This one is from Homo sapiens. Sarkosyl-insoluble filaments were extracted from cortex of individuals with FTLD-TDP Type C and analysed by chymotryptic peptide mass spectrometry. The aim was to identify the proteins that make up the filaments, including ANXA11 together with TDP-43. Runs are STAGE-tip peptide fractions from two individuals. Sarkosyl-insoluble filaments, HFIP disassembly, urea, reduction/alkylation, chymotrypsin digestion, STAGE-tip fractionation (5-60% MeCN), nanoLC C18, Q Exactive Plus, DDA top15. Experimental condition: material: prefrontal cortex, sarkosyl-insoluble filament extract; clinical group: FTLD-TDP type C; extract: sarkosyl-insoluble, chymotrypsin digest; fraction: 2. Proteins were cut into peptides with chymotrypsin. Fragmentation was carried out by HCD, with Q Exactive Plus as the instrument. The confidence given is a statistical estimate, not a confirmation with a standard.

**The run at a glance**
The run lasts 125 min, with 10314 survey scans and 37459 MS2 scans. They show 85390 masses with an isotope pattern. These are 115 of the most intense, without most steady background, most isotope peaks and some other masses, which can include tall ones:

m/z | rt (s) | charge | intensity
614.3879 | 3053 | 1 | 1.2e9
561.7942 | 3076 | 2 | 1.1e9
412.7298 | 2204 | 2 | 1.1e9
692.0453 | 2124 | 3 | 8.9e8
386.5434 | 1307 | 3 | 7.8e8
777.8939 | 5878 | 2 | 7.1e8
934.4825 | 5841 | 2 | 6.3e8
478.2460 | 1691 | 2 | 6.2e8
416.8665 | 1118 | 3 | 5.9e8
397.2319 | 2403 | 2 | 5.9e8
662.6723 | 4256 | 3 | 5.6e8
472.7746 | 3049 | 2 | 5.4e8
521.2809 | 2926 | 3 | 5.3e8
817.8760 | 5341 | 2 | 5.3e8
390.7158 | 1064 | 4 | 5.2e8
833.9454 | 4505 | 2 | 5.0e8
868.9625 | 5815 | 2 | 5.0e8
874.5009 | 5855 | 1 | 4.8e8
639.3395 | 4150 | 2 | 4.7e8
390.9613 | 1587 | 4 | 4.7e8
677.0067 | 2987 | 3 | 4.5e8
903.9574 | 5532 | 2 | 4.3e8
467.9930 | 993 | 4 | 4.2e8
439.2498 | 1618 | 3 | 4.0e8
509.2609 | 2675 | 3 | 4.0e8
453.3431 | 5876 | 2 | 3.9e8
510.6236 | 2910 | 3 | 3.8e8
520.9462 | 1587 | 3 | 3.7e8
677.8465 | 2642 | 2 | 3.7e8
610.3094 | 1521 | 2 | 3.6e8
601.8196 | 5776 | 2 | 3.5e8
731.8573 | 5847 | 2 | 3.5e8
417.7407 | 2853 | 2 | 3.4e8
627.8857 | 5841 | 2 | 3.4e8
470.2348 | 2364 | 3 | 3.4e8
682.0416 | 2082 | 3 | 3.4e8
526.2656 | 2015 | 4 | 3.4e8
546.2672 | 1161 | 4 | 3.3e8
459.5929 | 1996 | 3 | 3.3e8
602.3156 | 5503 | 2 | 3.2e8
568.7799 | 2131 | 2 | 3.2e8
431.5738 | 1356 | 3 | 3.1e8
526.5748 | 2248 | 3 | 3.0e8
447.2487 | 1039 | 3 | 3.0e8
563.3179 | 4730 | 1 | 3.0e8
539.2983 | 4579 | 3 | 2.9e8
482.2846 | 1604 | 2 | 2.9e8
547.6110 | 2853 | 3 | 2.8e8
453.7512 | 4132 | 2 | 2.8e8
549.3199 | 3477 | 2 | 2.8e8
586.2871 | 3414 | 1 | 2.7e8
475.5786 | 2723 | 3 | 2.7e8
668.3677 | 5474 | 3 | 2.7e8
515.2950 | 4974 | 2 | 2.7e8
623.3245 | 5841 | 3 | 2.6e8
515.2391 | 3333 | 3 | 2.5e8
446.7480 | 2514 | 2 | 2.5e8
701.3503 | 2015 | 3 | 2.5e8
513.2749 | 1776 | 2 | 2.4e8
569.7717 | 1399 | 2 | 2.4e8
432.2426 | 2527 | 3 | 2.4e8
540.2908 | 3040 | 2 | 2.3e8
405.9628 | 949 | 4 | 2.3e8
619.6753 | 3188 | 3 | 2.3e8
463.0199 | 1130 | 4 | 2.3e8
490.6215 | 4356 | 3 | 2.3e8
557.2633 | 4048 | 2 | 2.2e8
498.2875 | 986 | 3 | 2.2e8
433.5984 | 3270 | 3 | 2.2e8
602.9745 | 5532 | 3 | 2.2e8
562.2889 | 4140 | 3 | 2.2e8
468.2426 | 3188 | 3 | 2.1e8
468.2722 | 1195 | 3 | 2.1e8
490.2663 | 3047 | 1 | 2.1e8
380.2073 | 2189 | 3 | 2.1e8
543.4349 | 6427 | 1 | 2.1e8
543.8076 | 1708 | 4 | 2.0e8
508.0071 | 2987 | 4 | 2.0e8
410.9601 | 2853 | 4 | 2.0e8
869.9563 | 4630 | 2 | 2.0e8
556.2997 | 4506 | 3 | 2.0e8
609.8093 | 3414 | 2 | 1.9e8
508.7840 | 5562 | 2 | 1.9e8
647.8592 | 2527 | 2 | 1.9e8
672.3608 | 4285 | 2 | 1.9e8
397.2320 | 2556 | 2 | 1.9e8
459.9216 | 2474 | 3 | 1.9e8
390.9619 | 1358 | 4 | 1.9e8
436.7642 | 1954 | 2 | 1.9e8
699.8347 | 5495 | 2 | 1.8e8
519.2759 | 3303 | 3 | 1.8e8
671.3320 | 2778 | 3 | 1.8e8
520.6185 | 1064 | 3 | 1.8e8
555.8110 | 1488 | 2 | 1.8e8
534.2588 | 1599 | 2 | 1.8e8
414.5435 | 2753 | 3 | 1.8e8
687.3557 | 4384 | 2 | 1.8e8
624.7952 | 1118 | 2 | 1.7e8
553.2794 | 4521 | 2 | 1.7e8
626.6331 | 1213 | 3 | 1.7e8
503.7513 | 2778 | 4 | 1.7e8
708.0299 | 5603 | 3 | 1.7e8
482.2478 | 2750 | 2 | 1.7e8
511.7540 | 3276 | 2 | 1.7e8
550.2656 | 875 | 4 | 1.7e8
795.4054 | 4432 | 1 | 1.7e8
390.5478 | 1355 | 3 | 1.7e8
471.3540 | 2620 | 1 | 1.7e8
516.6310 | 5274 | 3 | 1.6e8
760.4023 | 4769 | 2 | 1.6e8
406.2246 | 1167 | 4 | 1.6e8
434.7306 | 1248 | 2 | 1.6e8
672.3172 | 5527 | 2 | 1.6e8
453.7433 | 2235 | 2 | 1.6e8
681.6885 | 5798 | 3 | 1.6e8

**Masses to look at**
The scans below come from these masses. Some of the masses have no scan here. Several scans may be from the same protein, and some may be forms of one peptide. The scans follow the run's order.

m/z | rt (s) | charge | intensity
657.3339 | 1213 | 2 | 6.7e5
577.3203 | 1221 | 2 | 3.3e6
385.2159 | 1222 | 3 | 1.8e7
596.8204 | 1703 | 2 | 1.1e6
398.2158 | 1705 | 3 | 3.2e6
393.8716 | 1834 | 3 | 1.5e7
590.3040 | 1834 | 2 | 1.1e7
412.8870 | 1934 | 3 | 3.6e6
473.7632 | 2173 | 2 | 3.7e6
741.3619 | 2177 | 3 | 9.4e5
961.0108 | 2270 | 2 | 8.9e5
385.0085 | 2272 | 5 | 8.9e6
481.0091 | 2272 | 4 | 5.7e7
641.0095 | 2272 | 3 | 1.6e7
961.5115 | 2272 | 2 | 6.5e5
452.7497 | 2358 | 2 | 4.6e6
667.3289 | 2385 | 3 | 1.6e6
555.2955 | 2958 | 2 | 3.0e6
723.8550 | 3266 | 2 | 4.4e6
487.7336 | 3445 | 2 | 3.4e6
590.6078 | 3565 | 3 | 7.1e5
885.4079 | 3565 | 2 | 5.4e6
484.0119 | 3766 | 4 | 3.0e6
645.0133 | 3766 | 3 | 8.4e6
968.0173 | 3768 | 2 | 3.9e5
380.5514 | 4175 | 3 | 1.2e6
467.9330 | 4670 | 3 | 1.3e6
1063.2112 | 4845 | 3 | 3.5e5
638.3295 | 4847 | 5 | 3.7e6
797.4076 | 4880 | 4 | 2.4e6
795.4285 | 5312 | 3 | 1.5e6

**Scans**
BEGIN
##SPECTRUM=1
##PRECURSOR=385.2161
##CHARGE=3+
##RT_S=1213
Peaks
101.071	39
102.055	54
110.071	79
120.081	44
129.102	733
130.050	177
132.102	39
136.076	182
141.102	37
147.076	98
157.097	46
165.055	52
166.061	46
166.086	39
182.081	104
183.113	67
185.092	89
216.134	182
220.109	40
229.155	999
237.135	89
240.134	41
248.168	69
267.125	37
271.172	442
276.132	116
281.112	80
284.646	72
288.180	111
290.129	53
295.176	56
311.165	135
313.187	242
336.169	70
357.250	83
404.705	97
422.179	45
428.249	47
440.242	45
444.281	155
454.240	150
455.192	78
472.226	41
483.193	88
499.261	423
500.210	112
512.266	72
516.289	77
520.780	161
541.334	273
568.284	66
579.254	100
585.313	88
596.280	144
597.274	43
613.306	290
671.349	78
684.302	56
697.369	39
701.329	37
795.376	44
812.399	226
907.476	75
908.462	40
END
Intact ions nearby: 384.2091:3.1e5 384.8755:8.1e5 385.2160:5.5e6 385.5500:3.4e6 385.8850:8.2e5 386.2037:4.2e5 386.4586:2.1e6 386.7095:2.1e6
Peak identities: y2 = 229.155, y5^2 = 271.172, b4 = 499.261, b5 = 613.306, y5 = 541.334, PSK internal = 313.187, SK internal = 216.134, y9^2 = 520.780, y4 = 444.281, b8-18^2 = 454.240, b5-17 = 596.280, PS internal = 185.092, a5 = 585.313, y3 = 357.250, b8-18 = 907.476, y9-17^2 = 512.266, PSK-18 internal = 295.176, PS-28 internal = 157.097, b8-17 = 908.462, y1 = 132.102
Candidate: LDRNNPSKPL
Confidence: 99%
Protein: WD repeat-containing protein 1 (WDR1, O75083)

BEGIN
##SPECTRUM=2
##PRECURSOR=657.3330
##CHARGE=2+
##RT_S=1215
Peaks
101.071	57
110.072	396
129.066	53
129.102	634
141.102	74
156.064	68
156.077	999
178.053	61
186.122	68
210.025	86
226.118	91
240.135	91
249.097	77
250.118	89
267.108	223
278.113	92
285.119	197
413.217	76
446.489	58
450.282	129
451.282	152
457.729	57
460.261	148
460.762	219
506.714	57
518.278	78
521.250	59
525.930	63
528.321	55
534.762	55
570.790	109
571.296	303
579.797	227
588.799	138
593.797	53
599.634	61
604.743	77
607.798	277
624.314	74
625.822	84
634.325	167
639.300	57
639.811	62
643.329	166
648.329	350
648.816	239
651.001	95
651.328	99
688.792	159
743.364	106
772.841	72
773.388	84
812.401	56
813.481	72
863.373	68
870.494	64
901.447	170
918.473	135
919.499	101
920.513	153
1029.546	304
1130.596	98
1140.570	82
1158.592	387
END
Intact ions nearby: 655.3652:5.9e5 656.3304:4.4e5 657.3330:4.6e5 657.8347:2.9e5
Peak identities: y1 = 156.077, imm H = 110.072, b9 = 1158.592, precursor-18^2 = 648.329, b8 = 1029.546, b4 = 571.296, precursor-17^2 = 648.816, b9^2 = 579.797, y2-18 = 267.108, y2 = 285.119, b7 = 901.447, b9-18^2 = 570.790, y6 = 743.364, a9 = 1130.596, b6 = 773.388, b9-18 = 1140.570, y3 = 413.217, y5-18 = 624.314, imm Q = 101.071
Candidate: RIWDTTQKEH
Confidence: 99%
Protein: WD repeat-containing protein 1 (WDR1, O75083)

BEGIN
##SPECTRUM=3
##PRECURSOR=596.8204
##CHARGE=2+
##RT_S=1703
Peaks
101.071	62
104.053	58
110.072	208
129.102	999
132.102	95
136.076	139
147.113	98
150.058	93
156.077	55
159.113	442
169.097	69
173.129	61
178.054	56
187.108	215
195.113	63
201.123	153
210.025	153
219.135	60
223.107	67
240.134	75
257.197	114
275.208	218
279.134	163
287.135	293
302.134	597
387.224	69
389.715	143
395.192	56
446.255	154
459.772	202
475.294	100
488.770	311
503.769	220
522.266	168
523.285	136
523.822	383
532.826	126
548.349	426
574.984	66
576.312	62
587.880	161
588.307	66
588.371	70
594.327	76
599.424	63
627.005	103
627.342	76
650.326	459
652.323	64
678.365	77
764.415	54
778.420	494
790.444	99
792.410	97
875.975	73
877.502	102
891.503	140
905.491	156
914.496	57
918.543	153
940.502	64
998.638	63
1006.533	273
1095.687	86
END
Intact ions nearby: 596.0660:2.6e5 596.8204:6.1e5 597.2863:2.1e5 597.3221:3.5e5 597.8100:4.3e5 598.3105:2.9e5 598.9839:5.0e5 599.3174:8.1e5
Peak identities: b3 = 302.134, y6 = 778.420, y5 = 650.326, a2 = 159.113, y8 = 1006.533, y8^2 = 503.769, b2 = 187.108, y4 = 522.266, y2 = 279.134, y7^2 = 446.255, y6^2 = 389.715, y7 = 891.503, imm Y = 136.076, b2-18 = 169.097, precursor-17^2 = 588.307, imm Q = 101.071, b8 = 914.496
Candidate: SVDIKQSRPY
Confidence: 99%
Protein: WD repeat-containing protein 1 (WDR1, O75083)

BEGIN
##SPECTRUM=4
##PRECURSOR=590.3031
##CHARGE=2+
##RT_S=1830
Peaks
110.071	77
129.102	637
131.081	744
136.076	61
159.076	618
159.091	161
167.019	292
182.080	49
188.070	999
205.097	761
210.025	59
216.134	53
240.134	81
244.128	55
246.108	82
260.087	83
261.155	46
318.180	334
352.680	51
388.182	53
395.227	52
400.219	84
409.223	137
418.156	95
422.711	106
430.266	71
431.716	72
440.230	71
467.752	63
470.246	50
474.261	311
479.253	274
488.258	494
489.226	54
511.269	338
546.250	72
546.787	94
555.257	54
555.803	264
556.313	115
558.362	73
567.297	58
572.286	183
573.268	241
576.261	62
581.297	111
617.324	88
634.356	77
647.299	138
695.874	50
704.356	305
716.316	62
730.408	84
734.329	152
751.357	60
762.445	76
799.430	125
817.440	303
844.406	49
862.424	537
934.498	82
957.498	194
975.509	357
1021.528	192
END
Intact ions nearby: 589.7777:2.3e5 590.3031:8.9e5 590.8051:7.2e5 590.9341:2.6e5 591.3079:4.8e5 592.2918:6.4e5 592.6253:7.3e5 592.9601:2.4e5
Peak identities: y1 = 205.097, a2 = 131.081, b2 = 159.076, b9 = 862.424, b10^2 = 488.258, b10 = 975.509, y9^2 = 511.269, y2 = 318.180, b10-18^2 = 479.253, b10-18 = 957.498, y9 = 1021.528, imm W = 159.091, b8 = 734.329, b7 = 647.299, precursor-18^2 = 581.297, b9-18^2 = 422.711, b5 = 418.156, y10^2 = 546.787, y5-17 = 617.324, SGD internal = 260.087, y8 = 934.498, b3 = 246.108, y5 = 634.356, y6 = 762.445, b6 = 546.250, b9^2 = 431.716, TSKI internal = 430.266, y8^2 = 467.752, b8-18 = 716.316, DK internal = 244.128, SK internal = 216.134, SGDK internal = 388.182
Candidate: SASGDKTSKIW
Confidence: 99%
Protein: WD repeat-containing protein 1 (WDR1, O75083)

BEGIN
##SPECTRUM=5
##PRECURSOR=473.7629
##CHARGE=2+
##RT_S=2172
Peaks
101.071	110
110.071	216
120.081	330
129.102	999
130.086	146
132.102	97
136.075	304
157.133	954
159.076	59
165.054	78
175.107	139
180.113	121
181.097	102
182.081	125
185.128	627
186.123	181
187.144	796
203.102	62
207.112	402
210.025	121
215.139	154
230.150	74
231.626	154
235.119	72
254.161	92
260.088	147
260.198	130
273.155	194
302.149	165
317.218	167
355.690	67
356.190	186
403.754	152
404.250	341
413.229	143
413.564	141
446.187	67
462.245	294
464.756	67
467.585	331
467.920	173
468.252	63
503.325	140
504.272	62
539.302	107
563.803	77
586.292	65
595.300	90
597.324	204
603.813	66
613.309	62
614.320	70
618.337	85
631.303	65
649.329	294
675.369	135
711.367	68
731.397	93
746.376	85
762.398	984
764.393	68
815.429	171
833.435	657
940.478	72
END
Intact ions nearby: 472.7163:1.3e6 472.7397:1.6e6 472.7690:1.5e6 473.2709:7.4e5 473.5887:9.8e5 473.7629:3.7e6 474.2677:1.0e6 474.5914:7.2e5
Peak identities: y8 = 762.398, a2 = 157.133, y9 = 833.435, b2 = 185.128, y4 = 404.250, SGK internal = 273.155, b9 = 815.429, y3 = 317.218, SGD internal = 260.088, y5 = 503.325, y7 = 675.369, y2 = 260.198, y1 = 132.102, precursor-18^2 = 464.756
Candidate: IASGDVSGKL
Confidence: 99%
Protein: WD repeat-containing protein 1 (WDR1, O75083)

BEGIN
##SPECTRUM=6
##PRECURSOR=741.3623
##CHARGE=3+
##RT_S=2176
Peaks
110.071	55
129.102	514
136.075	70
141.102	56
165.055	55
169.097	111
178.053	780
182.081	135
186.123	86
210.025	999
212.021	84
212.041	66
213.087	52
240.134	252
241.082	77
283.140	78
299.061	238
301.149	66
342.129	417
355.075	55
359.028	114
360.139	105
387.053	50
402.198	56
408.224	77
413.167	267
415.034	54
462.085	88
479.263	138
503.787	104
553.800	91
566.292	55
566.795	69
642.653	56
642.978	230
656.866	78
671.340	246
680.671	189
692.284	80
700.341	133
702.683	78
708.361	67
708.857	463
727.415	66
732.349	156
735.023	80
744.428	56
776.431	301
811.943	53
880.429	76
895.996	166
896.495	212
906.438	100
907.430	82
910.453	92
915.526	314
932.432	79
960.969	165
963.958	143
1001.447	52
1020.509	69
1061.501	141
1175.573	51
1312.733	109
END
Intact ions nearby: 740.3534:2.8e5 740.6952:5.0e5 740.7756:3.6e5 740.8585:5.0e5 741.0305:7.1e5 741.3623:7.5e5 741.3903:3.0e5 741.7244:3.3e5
Peak identities: y11 = 1061.501, y1 = 182.081, b18^2 = 906.438, precursor-17^3 = 735.023, b3-18 = 283.140, imm Y = 136.075, b3 = 301.149, b4 = 402.198, imm H = 110.071
Candidate: DGKTGEKVC(cam)ALGGSKAHDGGIY via the M+2 peak
Confidence: 90%
Protein: WD repeat-containing protein 1 (WDR1, O75083)

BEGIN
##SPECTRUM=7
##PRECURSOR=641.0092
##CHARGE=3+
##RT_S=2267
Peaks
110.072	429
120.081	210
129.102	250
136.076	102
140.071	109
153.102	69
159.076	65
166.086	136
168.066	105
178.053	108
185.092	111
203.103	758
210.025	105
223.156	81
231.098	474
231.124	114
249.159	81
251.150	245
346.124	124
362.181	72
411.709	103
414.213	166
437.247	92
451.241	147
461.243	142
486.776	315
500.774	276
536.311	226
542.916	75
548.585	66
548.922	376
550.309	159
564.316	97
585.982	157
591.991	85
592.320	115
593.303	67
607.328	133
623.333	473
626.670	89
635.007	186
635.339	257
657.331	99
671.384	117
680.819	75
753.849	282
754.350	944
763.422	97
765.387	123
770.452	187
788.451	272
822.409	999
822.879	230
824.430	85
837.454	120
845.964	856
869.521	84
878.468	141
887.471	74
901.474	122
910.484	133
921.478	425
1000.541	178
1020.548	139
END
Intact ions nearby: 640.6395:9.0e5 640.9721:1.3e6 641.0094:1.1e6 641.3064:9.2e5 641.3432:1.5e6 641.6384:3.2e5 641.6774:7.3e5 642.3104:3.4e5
Peak identities: y7 = 822.409, y15^2 = 845.964, a2 = 203.103, b2 = 231.098, y8 = 921.478, b9^2 = 500.774, y14^2 = 788.451, precursor-17^3 = 635.339, imm F = 120.081, precursor-18^3 = 635.007, b9 = 1000.541, b10^2 = 550.309, b8^2 = 451.241, y8^2 = 461.243, b16^2 = 878.468, y9 = 1020.548, y1 = 166.086, y16^3 = 607.328, y16^2 = 910.484, b3 = 346.124, y6 = 765.387, b8 = 901.474, y15-17^2 = 837.454, y7^2 = 411.709, y15^3 = 564.316
Candidate: TEDSKRIAVVGEGREKF
Confidence: 99%
Protein: WD repeat-containing protein 1 (WDR1, O75083)

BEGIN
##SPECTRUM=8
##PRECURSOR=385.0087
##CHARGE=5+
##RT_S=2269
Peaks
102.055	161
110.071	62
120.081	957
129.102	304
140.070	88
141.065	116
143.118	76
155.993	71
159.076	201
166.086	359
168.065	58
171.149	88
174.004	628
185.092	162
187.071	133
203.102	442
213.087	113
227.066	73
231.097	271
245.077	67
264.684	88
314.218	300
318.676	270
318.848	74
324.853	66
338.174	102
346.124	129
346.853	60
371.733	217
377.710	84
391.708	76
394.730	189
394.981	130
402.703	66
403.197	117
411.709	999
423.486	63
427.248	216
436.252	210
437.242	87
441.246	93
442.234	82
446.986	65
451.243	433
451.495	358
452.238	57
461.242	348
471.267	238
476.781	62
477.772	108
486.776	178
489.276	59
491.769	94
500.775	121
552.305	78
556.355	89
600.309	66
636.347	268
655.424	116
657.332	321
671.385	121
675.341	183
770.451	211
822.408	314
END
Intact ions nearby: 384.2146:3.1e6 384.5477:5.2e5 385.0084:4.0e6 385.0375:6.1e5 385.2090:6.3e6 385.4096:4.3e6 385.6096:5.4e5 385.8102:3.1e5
The same neutral mass as scan 7, at another charge and at about the same time. The peaks in common include scan 7's b2, b3, b8^2, b9^2, y1, y7, y7^2 and y8^2.
Peak identities: y7^2 = 411.709, imm F = 120.081, a2 = 203.102, b8^2 = 451.243, y1 = 166.086, y8^2 = 461.242, y7 = 822.408, b2 = 231.097, y5^2 = 318.676, y5 = 636.347, GREK internal = 471.267, GE-28 internal = 159.076, imm E = 102.055, GE internal = 187.071, b3 = 346.124, b9^2 = 500.775, y7-17^2 = 403.197, b2-18 = 213.087, b9-18^2 = 491.769, b8-18^2 = 442.234, ED-18 internal = 227.066, ED internal = 245.077, y7-18^2 = 402.703, y8-18^2 = 452.238
Candidate: TEDSKRIAVVGEGREKF
Confidence: 90%
Protein: WD repeat-containing protein 1 (WDR1, O75083)

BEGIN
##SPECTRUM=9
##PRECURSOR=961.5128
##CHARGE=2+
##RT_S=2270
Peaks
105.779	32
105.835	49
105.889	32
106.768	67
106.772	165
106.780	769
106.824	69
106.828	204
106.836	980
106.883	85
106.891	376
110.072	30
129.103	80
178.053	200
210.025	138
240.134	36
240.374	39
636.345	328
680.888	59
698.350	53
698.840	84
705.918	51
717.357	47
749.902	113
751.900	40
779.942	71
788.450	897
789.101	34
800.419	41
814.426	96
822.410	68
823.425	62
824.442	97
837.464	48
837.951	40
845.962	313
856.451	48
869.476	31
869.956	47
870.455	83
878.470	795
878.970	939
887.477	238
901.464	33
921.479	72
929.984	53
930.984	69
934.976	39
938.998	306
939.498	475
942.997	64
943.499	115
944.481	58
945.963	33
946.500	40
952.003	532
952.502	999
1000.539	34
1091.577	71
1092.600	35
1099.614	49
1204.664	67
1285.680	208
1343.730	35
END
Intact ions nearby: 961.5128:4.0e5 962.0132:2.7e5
Peak identities: precursor-17^2 = 952.502, b16^2 M+1 = 878.970, y14^2 = 788.450, b16^2 = 878.470, precursor-18^2 = 952.003, y5 = 636.345, y15^2 = 845.962, b12 = 1285.680, b14^2 = 749.902, b15^2 = 814.426, b16-17^2 M+1 = 870.455, y8 = 921.479, y14-17^2 = 779.942, y10 = 1091.577, y7 = 822.410, y11 = 1204.664, y12^2 = 680.888, b10 = 1099.614, y15-17^2 = 837.464, b6 = 717.357, b16-17^2 = 869.956, y12-17 = 1343.730, b9 = 1000.539, b8 = 901.464, b16-18^2 = 869.476
Candidate: TEDSKRIAVVGEGREKF via the M+1 peak
Confidence: 99%
Protein: WD repeat-containing protein 1 (WDR1, O75083)

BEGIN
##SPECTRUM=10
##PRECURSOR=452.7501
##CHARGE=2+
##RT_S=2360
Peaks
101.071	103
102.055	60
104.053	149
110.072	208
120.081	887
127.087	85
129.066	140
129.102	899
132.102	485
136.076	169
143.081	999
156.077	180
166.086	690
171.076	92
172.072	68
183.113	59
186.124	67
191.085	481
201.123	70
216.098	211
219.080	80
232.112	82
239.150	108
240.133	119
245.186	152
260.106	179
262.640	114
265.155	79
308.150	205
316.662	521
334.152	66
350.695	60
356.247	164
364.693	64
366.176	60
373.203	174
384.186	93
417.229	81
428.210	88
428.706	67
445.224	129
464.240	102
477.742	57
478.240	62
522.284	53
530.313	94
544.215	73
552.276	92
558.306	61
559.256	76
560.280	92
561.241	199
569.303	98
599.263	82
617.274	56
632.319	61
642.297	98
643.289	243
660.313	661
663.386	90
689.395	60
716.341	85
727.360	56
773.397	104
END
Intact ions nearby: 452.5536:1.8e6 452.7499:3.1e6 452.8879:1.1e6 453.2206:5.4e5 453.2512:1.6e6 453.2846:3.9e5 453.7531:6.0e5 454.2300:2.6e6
Peak identities: b6 = 660.313, y1 = 132.102, b6-17 = 643.289, b2 = 216.098, b5 = 561.241, y2 = 245.186, GKC(cam)V internal = 445.224, b7 = 773.397, b6-18 = 642.297, b4-17 = 384.186, b5-17 = 544.215, a6 = 632.319, y6 = 689.395
Candidate: TNGKC(cam)VIL
Confidence: 98%
Protein: WD repeat-containing protein 1 (WDR1, O75083)

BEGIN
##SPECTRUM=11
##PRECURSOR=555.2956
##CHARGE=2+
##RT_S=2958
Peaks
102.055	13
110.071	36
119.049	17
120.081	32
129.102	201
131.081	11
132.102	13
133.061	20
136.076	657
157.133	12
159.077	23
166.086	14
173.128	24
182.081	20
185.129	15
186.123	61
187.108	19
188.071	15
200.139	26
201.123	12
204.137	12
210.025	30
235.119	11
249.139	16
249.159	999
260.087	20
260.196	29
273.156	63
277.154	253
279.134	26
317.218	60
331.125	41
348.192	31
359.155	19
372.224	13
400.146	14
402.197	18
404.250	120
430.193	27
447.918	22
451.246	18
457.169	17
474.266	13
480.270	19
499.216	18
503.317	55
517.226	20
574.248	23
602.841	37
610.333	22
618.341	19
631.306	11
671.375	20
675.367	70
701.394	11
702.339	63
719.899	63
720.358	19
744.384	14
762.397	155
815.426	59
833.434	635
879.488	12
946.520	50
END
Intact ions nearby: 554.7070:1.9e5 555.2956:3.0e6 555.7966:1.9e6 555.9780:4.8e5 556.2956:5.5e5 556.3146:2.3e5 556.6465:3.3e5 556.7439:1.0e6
Relative to scan 5, the neutral mass is about 163.07 Da heavier. Recurring here: that scan's y1, y2, y3, y4, y5, y7, y8 and y9. Moved by the same mass: that scan's b2 to 348.192 (b3 here).
Peak identities: a2 = 249.159, imm Y = 136.076, y9 = 833.434, b2 = 277.154, y8 = 762.397, y4 = 404.250, y7 = 675.367, SGK internal = 273.156, GK internal = 186.123, y3 = 317.218, y9-18 = 815.426, y5 = 503.317, y10 = 946.520, ASGD internal = 331.125, b3 = 348.192, y2 = 260.196, AS internal = 159.077, SGD internal = 260.087, SGDV internal = 359.155, VS internal = 187.108, y6 = 618.341, IA internal = 185.129, y8-18 = 744.384, y1 = 132.102, VSGK internal = 372.224, IA-28 internal = 157.133, AS-28 internal = 131.081
Candidate: YIASGDVSGKL
Confidence: 99%
Protein: WD repeat-containing protein 1 (WDR1, O75083)

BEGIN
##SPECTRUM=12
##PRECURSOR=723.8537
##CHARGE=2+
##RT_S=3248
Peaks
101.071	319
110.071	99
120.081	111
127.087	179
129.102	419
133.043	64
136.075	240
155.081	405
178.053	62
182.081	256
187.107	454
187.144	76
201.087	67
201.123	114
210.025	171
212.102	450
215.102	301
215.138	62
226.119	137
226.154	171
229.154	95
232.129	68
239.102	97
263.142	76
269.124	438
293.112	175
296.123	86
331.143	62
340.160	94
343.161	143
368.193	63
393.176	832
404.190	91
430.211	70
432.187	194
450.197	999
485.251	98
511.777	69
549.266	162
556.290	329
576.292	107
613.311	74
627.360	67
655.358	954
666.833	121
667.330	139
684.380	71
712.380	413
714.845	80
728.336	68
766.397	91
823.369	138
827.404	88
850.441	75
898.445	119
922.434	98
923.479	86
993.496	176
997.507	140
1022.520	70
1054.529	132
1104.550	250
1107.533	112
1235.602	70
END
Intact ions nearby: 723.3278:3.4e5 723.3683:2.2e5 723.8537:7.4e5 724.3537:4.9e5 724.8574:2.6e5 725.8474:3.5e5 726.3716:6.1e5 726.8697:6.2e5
Peak identities: y5 = 450.197, PKC(cam)VAV internal = 655.358, y4 = 393.176, a2 = 187.107, GPG internal = 212.102, GPGG internal = 269.124, PKC(cam)VA internal = 556.290, imm Q = 101.071, b2 = 215.102, y1 = 182.081, y11 = 1104.550, imm Y = 136.075, y6 = 549.266, b3 = 343.161, b9 = 997.507, b10 = 1054.529, b8 = 898.445, b11^2 = 576.292, PKC(cam)V internal = 485.251, y2 = 239.102, b7 = 827.404, y3 = 296.123, precursor-18^2 = 714.845, C(cam)VAV internal = 430.211, b6 = 728.336, imm C(cam) = 133.043, C(cam)VA internal = 331.143
Candidate: DVQPKC(cam)VAVGPGGY
Confidence: 99%
Protein: WD repeat-containing protein 1 (WDR1, O75083)

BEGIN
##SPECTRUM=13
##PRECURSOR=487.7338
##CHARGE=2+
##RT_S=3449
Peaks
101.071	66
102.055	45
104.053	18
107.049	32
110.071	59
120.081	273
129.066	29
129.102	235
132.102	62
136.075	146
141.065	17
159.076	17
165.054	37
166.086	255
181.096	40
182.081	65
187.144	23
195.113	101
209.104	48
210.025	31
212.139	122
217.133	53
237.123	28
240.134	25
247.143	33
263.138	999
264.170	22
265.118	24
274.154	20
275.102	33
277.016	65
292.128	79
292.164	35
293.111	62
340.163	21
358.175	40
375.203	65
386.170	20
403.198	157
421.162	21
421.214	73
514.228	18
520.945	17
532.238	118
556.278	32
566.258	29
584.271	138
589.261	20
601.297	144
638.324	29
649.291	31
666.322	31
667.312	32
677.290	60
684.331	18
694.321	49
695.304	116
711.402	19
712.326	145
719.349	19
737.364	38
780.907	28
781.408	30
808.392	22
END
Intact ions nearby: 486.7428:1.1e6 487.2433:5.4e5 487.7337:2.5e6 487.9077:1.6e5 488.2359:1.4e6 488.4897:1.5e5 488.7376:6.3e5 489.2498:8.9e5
Peak identities: y2 = 263.138, imm F = 120.081, y1 = 166.086, b3-18 = 403.198, imm Y = 136.075, b5 = 712.326, b4 = 584.271, b5-17 = 695.304, YQ internal = 292.128, b3 = 421.214, imm Q = 101.071, YE internal = 293.111, b5-18 = 694.321, imm E = 102.055, b2 = 292.164, YE-18 internal = 275.102, a4 = 556.278, b4-18 = 566.258, YE-28 internal = 265.118, a2 = 264.170, b2-18 = 274.154, a5 = 684.331
Candidate: KYEYQPF
Confidence: 90%
Protein: WD repeat-containing protein 1 (WDR1, O75083)

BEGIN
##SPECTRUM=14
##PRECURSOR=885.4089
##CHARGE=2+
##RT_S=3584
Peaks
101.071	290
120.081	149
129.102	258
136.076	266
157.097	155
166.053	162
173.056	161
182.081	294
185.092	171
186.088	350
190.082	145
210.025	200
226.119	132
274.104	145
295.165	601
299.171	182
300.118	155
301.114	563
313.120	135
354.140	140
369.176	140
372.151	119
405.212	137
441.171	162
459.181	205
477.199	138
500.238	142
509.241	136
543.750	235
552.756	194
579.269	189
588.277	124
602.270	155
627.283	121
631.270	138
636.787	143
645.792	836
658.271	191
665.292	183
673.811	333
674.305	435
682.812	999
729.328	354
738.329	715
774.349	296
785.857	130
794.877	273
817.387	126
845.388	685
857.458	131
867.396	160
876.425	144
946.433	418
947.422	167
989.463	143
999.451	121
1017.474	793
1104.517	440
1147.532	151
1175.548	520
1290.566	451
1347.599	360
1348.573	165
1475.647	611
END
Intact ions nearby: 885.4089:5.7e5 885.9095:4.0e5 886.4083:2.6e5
Peak identities: b13^2 = 645.792, b10 = 1017.474, b15^2 = 738.329, b8 = 845.388, b15 = 1475.647, y2 = 295.165, DGQ internal = 301.114, b12 = 1175.548, b13 = 1290.566, b11 = 1104.517, b14^2 = 674.305, b9 = 946.433, b14 = 1347.599, b15-18^2 = 729.328, GQ internal = 186.088, b7 = 774.349, y1 = 182.081, imm Q = 101.071, b16^2 = 794.877, imm Y = 136.076, b11-18^2 = 543.750, b11^2 = 552.756, b12-18^2 = 579.269, b14-18^2 = 665.292, GQI internal = 299.171, b2 = 185.092, DG internal = 173.056, a2 = 157.097, b3 = 300.118, imm F = 120.081, SAD internal = 274.104, b13-18^2 = 636.787, b10-18^2 = 500.238, y3-18 = 405.212, b10^2 = 509.241, b16-18^2 = 785.857, b12^2 = 588.277, b10-18 = 999.451, b6 = 627.283, ADGQ internal = 372.151
Candidate: SPDGNRFATASADGQIY
Confidence: 99%
Protein: WD repeat-containing protein 1 (WDR1, O75083)

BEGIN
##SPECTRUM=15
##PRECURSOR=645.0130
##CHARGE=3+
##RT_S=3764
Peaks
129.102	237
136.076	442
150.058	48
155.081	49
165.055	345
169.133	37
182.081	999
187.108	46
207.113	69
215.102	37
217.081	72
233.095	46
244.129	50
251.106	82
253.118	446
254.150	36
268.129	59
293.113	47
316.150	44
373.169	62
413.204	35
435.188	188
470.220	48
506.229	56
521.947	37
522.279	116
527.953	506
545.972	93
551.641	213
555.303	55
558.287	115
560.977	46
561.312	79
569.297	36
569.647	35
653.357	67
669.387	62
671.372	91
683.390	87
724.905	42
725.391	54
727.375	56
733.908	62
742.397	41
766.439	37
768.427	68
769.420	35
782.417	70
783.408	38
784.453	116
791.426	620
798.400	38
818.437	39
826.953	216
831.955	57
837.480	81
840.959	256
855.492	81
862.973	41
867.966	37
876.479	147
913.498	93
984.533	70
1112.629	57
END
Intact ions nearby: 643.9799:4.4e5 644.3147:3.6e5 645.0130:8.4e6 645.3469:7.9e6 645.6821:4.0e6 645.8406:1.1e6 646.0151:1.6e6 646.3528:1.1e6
Peak identities: y1 = 182.081, b15^2 = 791.426, y2 = 253.118, imm Y = 136.076, b16^2 = 840.959, b17^2 = 876.479, b7 = 784.453, b5 = 558.287, b8 = 913.498, b6 = 671.372, b13^2 = 683.390, TD internal = 217.081, b9 = 984.533, b15-18^2 = 782.417, b6-18 = 653.357, b14^2 = 733.908, b3 = 373.169, b10 = 1112.629, b16-18^2 = 831.955, b2 = 244.129, GP internal = 155.081, DV-28 internal = 187.108, VTD internal = 316.150, b14-18^2 = 724.905, b7-18 = 766.439, b17-17^2 = 867.966, DV internal = 215.102, GPV internal = 254.150, PVTD internal = 413.204
Candidate: KDEGKLLEAKGPVTDVAY
Confidence: 99%
Protein: WD repeat-containing protein 1 (WDR1, O75083)

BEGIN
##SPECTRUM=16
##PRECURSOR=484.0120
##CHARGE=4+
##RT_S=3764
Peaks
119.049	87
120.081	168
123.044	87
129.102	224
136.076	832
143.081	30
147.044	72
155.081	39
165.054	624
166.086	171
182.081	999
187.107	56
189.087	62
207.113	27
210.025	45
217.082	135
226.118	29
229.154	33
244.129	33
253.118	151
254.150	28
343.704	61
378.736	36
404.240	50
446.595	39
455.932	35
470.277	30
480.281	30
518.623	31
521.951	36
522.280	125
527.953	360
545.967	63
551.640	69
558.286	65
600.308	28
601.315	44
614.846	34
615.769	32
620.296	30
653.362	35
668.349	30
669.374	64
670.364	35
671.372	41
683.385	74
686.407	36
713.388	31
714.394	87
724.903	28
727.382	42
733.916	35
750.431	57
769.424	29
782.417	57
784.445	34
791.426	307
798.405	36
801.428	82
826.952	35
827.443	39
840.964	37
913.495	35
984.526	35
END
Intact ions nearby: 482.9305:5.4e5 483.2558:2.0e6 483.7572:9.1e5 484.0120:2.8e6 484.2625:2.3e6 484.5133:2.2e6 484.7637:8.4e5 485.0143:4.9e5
Same neutral mass as scan 15, at another charge and at about the same time. Recurring here: scan 15's b8, b9, b13^2, b14^2, b15^2, b16^2, y1 and y2.
Peak identities: y1 = 182.081, imm Y = 136.076, b15^3 = 527.953, b15^2 = 791.426, y2 = 253.118, TD internal = 217.082, b13^2 = 683.385, b5 = 558.286, TD-28 internal = 189.087, b15-18^2 = 782.417, b6 = 671.372, GP internal = 155.081, b16^2 = 840.964, b14^2 = 733.916, b8 = 913.495, b13^3 = 455.932, b6-18 = 653.362, b9 = 984.526, b7 = 784.445, b2 = 244.129, b2-18 = 226.118, GPV internal = 254.150, b14-18^2 = 724.903
Candidate: KDEGKLLEAKGPVTDVAY
Confidence: 99%
Protein: WD repeat-containing protein 1 (WDR1, O75083)

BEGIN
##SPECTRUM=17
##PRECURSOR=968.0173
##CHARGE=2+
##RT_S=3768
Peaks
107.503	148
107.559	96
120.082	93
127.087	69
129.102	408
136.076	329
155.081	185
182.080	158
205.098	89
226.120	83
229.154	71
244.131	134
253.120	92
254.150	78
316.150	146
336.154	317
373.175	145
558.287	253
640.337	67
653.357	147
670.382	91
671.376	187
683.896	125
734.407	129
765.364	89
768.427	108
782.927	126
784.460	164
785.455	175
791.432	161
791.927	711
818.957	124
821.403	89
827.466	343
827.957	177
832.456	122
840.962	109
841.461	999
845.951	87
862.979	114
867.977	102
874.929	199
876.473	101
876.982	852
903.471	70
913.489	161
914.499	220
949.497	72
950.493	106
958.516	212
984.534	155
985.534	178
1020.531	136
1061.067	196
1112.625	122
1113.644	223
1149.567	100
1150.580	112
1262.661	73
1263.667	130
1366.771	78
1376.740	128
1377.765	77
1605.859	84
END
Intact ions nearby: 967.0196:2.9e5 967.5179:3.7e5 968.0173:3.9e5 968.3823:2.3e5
Peak identities: b16^2 M+1 = 841.461, b17^2 M+1 = 876.982, b15^2 M+1 = 791.927, imm Y = 136.076, b5 = 558.287, b8 M+1 = 914.499, precursor-17^2 = 958.516, b6 = 671.376, b9 M+1 = 985.534, b7 = 784.460, b8 = 913.489, b15^2 = 791.432, y1 = 182.080, b9 = 984.534, b6-18 = 653.357, VTD internal = 316.150, b3 = 373.175, y10 = 1020.531, b2 = 244.131, y12 M+1 = 1263.667, b15-17^2 = 782.927, b16-17^2 = 832.456, b10 = 1112.625, y11 M+1 = 1150.580, b16^2 = 840.962, y9 M+1 = 950.493, b17-17^2 = 867.977, b17^2 = 876.473, y11 = 1149.567, y2 = 253.120, y8 = 821.403, b2-18 = 226.120, GPV internal = 254.150, y12 = 1262.661, y9 = 949.497
Candidate: KDEGKLLEAKGPVTDVAY via the M+2 peak
Confidence: 99%
Protein: WD repeat-containing protein 1 (WDR1, O75083)

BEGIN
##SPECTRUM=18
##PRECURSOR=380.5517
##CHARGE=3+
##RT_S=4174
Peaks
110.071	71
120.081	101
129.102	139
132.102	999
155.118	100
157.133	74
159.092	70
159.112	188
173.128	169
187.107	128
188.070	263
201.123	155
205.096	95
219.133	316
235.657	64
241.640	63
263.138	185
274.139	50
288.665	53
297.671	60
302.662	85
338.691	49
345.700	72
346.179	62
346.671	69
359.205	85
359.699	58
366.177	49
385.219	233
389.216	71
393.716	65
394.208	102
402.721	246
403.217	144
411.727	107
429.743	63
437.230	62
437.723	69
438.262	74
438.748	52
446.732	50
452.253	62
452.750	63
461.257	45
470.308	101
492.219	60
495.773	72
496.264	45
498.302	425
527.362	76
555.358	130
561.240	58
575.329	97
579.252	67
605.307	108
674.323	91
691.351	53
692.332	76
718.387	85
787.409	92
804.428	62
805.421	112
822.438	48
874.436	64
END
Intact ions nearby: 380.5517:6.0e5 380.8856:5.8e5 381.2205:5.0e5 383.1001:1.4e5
Peak identities: y1 = 132.102, y2 = 219.133, b7-18^2 = 402.721, SV-28 internal = 159.112, y2-18 = 201.123, b7-17^2 = 403.217, SV internal = 187.107, b7-17 = 805.421, b5-17 = 605.307, b7^2 = 411.727, b2-18^2 = 120.081, b6-18^2 = 359.205, b5-18^2 = 302.662, b6-17 = 718.387, b9-18^2 = 495.773, imm H = 110.071, b8-17^2 = 452.750, b7-18 = 804.428, b8-18^2 = 452.253, b4-17 = 492.219, b6-17^2 = 359.699, SVS internal = 274.139, DHL internal = 366.177, b7 = 822.438, b9-17^2 = 496.264, b8^2 = 461.257
Candidate: QKDHLLSVSL
Confidence: 80%
Alternatives: none of these 20%
Protein: WD repeat-containing protein 1 (WDR1, O75083), if the peptide is right

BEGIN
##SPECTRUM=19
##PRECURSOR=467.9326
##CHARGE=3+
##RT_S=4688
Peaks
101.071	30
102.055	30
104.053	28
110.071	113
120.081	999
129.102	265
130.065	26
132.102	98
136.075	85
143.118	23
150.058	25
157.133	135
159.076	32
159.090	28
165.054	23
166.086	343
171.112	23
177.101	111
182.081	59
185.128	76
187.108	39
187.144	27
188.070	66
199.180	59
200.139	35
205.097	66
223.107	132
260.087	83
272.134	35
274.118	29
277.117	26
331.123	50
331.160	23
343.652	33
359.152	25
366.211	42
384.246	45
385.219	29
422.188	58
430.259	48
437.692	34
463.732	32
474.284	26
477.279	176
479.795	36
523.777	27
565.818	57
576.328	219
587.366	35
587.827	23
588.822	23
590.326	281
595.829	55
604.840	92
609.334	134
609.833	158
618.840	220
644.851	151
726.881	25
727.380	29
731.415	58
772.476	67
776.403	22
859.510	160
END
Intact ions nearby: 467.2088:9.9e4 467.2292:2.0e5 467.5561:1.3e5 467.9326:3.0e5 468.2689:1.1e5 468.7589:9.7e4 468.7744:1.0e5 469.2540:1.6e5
Compared with scan 5, this peptide measures about 455.26 Da heavier. The peaks in common include scan 5's b2. Shifted by that mass: that scan's y1 to 587.366 (y4 here), y3 to 772.476 (y6 here), y4 to 859.510 (y7 here).
Peak identities: y7 = 859.510, y11^2 M+1 = 609.833, y12^2 = 644.851, a2 = 157.133, y11^2 = 609.334, b2 = 185.128, y6 = 772.476, y1 = 205.097, y10^2 = 565.818, y7^2 = 430.259, y8^2 = 479.795, y4 = 587.366, imm W = 159.090, y3 = 474.284
Candidate: IASGDVSGKLRIW
Confidence: 99%
Protein: WD repeat-containing protein 1 (WDR1, O75083)

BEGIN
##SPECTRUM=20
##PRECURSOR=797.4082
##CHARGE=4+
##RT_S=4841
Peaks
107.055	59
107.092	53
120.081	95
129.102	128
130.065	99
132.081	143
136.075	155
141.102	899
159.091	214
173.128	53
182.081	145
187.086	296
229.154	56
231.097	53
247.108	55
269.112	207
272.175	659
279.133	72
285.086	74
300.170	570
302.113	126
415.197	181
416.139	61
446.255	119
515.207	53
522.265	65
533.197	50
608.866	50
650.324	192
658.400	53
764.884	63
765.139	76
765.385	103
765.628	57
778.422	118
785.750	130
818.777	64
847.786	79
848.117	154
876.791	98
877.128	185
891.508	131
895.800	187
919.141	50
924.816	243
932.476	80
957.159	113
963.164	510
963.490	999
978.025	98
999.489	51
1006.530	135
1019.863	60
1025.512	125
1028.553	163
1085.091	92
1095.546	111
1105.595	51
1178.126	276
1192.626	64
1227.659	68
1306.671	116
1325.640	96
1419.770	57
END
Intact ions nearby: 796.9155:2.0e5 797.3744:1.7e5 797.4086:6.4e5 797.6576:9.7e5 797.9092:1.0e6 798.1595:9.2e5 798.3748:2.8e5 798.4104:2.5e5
Relative to scan 3, this peptide measures about 1993.98 Da heavier. Recurring here: scan 3's y2, y4, y5, y6, y7, y7^2 and y8.
Peak identities: y27^3 M+1 = 963.490, a2 = 272.175, b2 = 300.170, y27^3 = 963.164, y21^2 = 1178.126, y26^3 = 924.816, imm W = 159.091, y5 = 650.324, y25^3 = 895.800, y24^3 M+1 = 877.128, b3 = 415.197, y18^2 = 1028.553, imm Y = 136.075, y23^3 M+1 = 848.117, y1 = 182.081, y8 = 1006.530, y7 = 891.508, y21^3 = 785.750, WD internal = 302.113, y7^2 = 446.255, y6 = 778.422, y11 = 1306.671, y24^3 = 876.791, y17^2 = 978.025, y19^2 = 1085.091, b18-17^2 = 932.476, y23^3 = 847.786, y2 = 279.133, y22^2 = 1227.659, y4 = 522.265, y10 = 1192.626, y22^3 = 818.777, y12 = 1419.770, y9 = 1105.595
Candidate: LWDSGSSVGEITGHNKVINSVDIKQSRPY
Confidence: 99%
Protein: WD repeat-containing protein 1 (WDR1, O75083)

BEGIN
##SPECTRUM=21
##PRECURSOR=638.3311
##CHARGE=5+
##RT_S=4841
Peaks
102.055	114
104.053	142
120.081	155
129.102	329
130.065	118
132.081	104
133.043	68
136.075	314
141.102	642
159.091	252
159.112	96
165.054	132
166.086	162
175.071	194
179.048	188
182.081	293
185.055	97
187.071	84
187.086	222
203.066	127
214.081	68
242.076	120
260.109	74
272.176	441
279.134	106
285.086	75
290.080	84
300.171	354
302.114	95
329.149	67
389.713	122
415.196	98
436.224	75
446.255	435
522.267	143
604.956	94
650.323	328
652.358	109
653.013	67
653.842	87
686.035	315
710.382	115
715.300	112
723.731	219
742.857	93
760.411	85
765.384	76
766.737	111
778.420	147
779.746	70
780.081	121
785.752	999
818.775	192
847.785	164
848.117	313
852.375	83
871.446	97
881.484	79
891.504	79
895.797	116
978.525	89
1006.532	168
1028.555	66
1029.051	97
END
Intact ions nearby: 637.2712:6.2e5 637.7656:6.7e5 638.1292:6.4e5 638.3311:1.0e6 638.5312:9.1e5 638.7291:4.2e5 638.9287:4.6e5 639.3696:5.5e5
Peak identities: y21^3 = 785.752, a2 = 272.176, y7^2 = 446.255, b2 = 300.171, y5 = 650.323, y18^3 = 686.035, imm Y = 136.075, y23^3 M+1 = 848.117, y1 = 182.081, imm W = 159.091, y19^3 = 723.731, SS internal = 175.071, y22^3 = 818.775, y8 = 1006.532, y23^3 = 847.785, y6 = 778.420, y4 = 522.267, DS internal = 203.066, y6^2 = 389.713, y25^3 = 895.797, y12^2 = 710.382, imm E = 102.055, b7-18 = 715.300, y20^3 = 766.737, y17^3 = 652.358, y2 = 279.134, b3 = 415.196, DS-18 internal = 185.055, y18^2 M+1 = 1029.051, WD internal = 302.114, y11^2 = 653.842, y6-18 = 760.411, GE internal = 187.071, y7 = 891.504, y18^2 = 1028.555
Candidate: LWDSGSSVGEITGHNKVINSVDIKQSRPY via the M+1 peak
Confidence: 85%
Alternatives: LWDSGSSVGEITGHN(deam)KVINSVDIKQSRPY 10%
Either deamidation, or the instrument picked a heavier isotope.
Protein: WD repeat-containing protein 1 (WDR1, O75083)

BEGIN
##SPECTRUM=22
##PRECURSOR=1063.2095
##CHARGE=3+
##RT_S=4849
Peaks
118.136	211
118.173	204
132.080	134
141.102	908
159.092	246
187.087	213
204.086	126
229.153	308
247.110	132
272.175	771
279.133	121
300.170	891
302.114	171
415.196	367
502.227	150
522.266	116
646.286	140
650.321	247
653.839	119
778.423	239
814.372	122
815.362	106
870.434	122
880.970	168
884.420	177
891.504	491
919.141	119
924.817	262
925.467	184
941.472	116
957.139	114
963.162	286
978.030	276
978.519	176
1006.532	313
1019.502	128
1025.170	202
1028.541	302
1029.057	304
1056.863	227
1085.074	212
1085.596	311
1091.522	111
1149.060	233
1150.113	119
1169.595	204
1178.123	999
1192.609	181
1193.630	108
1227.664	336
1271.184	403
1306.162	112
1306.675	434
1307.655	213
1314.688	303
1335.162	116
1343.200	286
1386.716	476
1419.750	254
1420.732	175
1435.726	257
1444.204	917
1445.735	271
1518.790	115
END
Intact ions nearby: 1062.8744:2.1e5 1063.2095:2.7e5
Peak identities: y21^2 = 1178.123, y27^2 = 1444.204, b2 = 300.170, a2 = 272.175, y7 = 891.504, y26^2 = 1386.716, y11 = 1306.675, y23^2 = 1271.184, b3 = 415.196, y22^2 = 1227.664, y8 = 1006.532, y24^2 = 1314.688, y18^2 = 1028.541, y25^2 = 1343.200, y17^2 = 978.030, b27-18^2 = 1445.735, y26^3 = 924.817, y27-17^2 = 1435.726, y12 = 1419.750, y5 = 650.321, imm W = 159.092, y6 = 778.423, precursor-18^3 = 1056.863, y19^2 = 1085.074, y21-17^2 = 1169.595, y10 = 1192.609, b17^2 = 884.420, WD internal = 302.114, y15^2 = 880.970, b4 = 502.227, b6 = 646.286, b8-18 = 814.372, y2 = 279.133, y11^2 = 653.839, y4 = 522.266, y24-17^2 = 1306.162
Candidate: LWDSGSSVGEITGHNKVINSVDIKQSRPY via the M+1 peak
Confidence: 99%
Protein: WD repeat-containing protein 1 (WDR1, O75083)

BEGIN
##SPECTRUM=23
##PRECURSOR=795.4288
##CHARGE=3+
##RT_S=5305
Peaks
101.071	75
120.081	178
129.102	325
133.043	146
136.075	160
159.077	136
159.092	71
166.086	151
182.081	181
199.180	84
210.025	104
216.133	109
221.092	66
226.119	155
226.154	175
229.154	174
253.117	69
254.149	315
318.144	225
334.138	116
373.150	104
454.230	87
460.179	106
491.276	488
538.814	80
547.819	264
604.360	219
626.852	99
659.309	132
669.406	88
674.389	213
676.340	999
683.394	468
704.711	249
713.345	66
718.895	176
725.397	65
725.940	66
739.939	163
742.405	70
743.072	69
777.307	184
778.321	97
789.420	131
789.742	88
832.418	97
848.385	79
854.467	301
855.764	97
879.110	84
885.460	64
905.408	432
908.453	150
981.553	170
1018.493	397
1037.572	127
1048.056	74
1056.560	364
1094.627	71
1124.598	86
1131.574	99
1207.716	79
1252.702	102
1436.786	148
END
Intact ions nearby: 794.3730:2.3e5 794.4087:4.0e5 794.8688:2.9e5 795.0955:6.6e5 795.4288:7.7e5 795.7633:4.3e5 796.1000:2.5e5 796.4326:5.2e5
Peak identities: y6 = 676.340, b13^2 = 683.394, y9 = 905.408, y10 = 1018.493, y20^2 = 1056.560, b3-18 = 254.149, b17^2 = 854.467, y20^3 = 704.711, b13-18^2 = 674.389, imm F = 120.081, PK internal = 226.154, b14^2 = 739.939, PQ internal = 226.119, y1 = 166.086, b2 = 159.077, y6-17 = 659.309, precursor-17^3 = 789.420, b10 = 1037.572, SK internal = 216.133, b12 = 1252.702, b12^2 = 626.852, y11 = 1131.574, PQVE internal = 454.230, b11 = 1124.598, y8 = 848.385, imm Q = 101.071, y20-17^2 = 1048.056, y21^3 = 742.405, y17-18^2 = 885.460
Candidate: ASLPQVERGVSKIIGGDPKGNNF via the M+1 peak
Confidence: 99%
Protein: WD repeat-containing protein 1 (WDR1, O75083)

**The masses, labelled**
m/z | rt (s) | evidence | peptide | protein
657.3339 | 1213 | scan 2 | RIWDTTQKEH | WDR1
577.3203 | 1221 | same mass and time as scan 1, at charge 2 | LDRNNPSKPL | WDR1
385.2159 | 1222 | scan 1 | LDRNNPSKPL | WDR1
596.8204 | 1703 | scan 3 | SVDIKQSRPY | WDR1
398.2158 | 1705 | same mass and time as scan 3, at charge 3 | SVDIKQSRPY | WDR1
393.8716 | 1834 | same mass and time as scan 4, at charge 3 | SASGDKTSKIW | WDR1
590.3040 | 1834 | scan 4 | SASGDKTSKIW | WDR1
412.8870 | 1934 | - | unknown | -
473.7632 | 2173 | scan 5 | IASGDVSGKL | WDR1
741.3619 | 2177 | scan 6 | DGKTGEKVC(cam)ALGGSKAHDGGIY via the M+2 peak | WDR1
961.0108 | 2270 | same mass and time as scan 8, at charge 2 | TEDSKRIAVVGEGREKF | WDR1
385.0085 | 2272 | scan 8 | TEDSKRIAVVGEGREKF | WDR1
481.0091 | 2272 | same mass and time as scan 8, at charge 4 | TEDSKRIAVVGEGREKF | WDR1
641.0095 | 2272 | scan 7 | TEDSKRIAVVGEGREKF | WDR1
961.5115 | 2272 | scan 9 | TEDSKRIAVVGEGREKF via the M+1 peak | WDR1
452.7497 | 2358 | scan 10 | TNGKC(cam)VIL | WDR1
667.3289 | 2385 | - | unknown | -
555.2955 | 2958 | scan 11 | YIASGDVSGKL | WDR1
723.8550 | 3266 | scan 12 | DVQPKC(cam)VAVGPGGY | WDR1
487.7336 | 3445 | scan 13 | KYEYQPF | WDR1
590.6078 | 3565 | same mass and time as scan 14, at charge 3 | SPDGNRFATASADGQIY | WDR1
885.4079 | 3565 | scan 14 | SPDGNRFATASADGQIY | WDR1
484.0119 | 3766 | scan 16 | KDEGKLLEAKGPVTDVAY | WDR1
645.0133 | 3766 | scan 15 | KDEGKLLEAKGPVTDVAY | WDR1
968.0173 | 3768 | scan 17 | KDEGKLLEAKGPVTDVAY via the M+2 peak | WDR1
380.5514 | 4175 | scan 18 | QKDHLLSVSL (uncertain) | WDR1, if the peptide is right
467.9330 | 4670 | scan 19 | IASGDVSGKLRIW | WDR1
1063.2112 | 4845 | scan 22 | LWDSGSSVGEITGHNKVINSVDIKQSRPY via the M+1 peak | WDR1
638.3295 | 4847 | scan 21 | LWDSGSSVGEITGHNKVINSVDIKQSRPY via the M+1 peak | WDR1
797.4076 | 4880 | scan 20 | LWDSGSSVGEITGHNKVINSVDIKQSRPY | WDR1
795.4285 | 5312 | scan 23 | ASLPQVERGVSKIIGGDPKGNNF via the M+1 peak | WDR1

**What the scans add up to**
- Scans 1, 2, 3, 4, 5, 6, 7, 8, 9, 10, 11, 12, 13, 14, 15, 16, 17, 19, 20, 21, 22 and 23: 16 peptides of WD repeat-containing protein 1 (WDR1, O75083). These scans cover residues 10-32, 35-42, 72-92, 95-101, 111-127, 132-160, 198-214, 217-238, 251-261, 304-313, 407-420 and 480-497 of its 606 residues. Scan 18 may belong here too.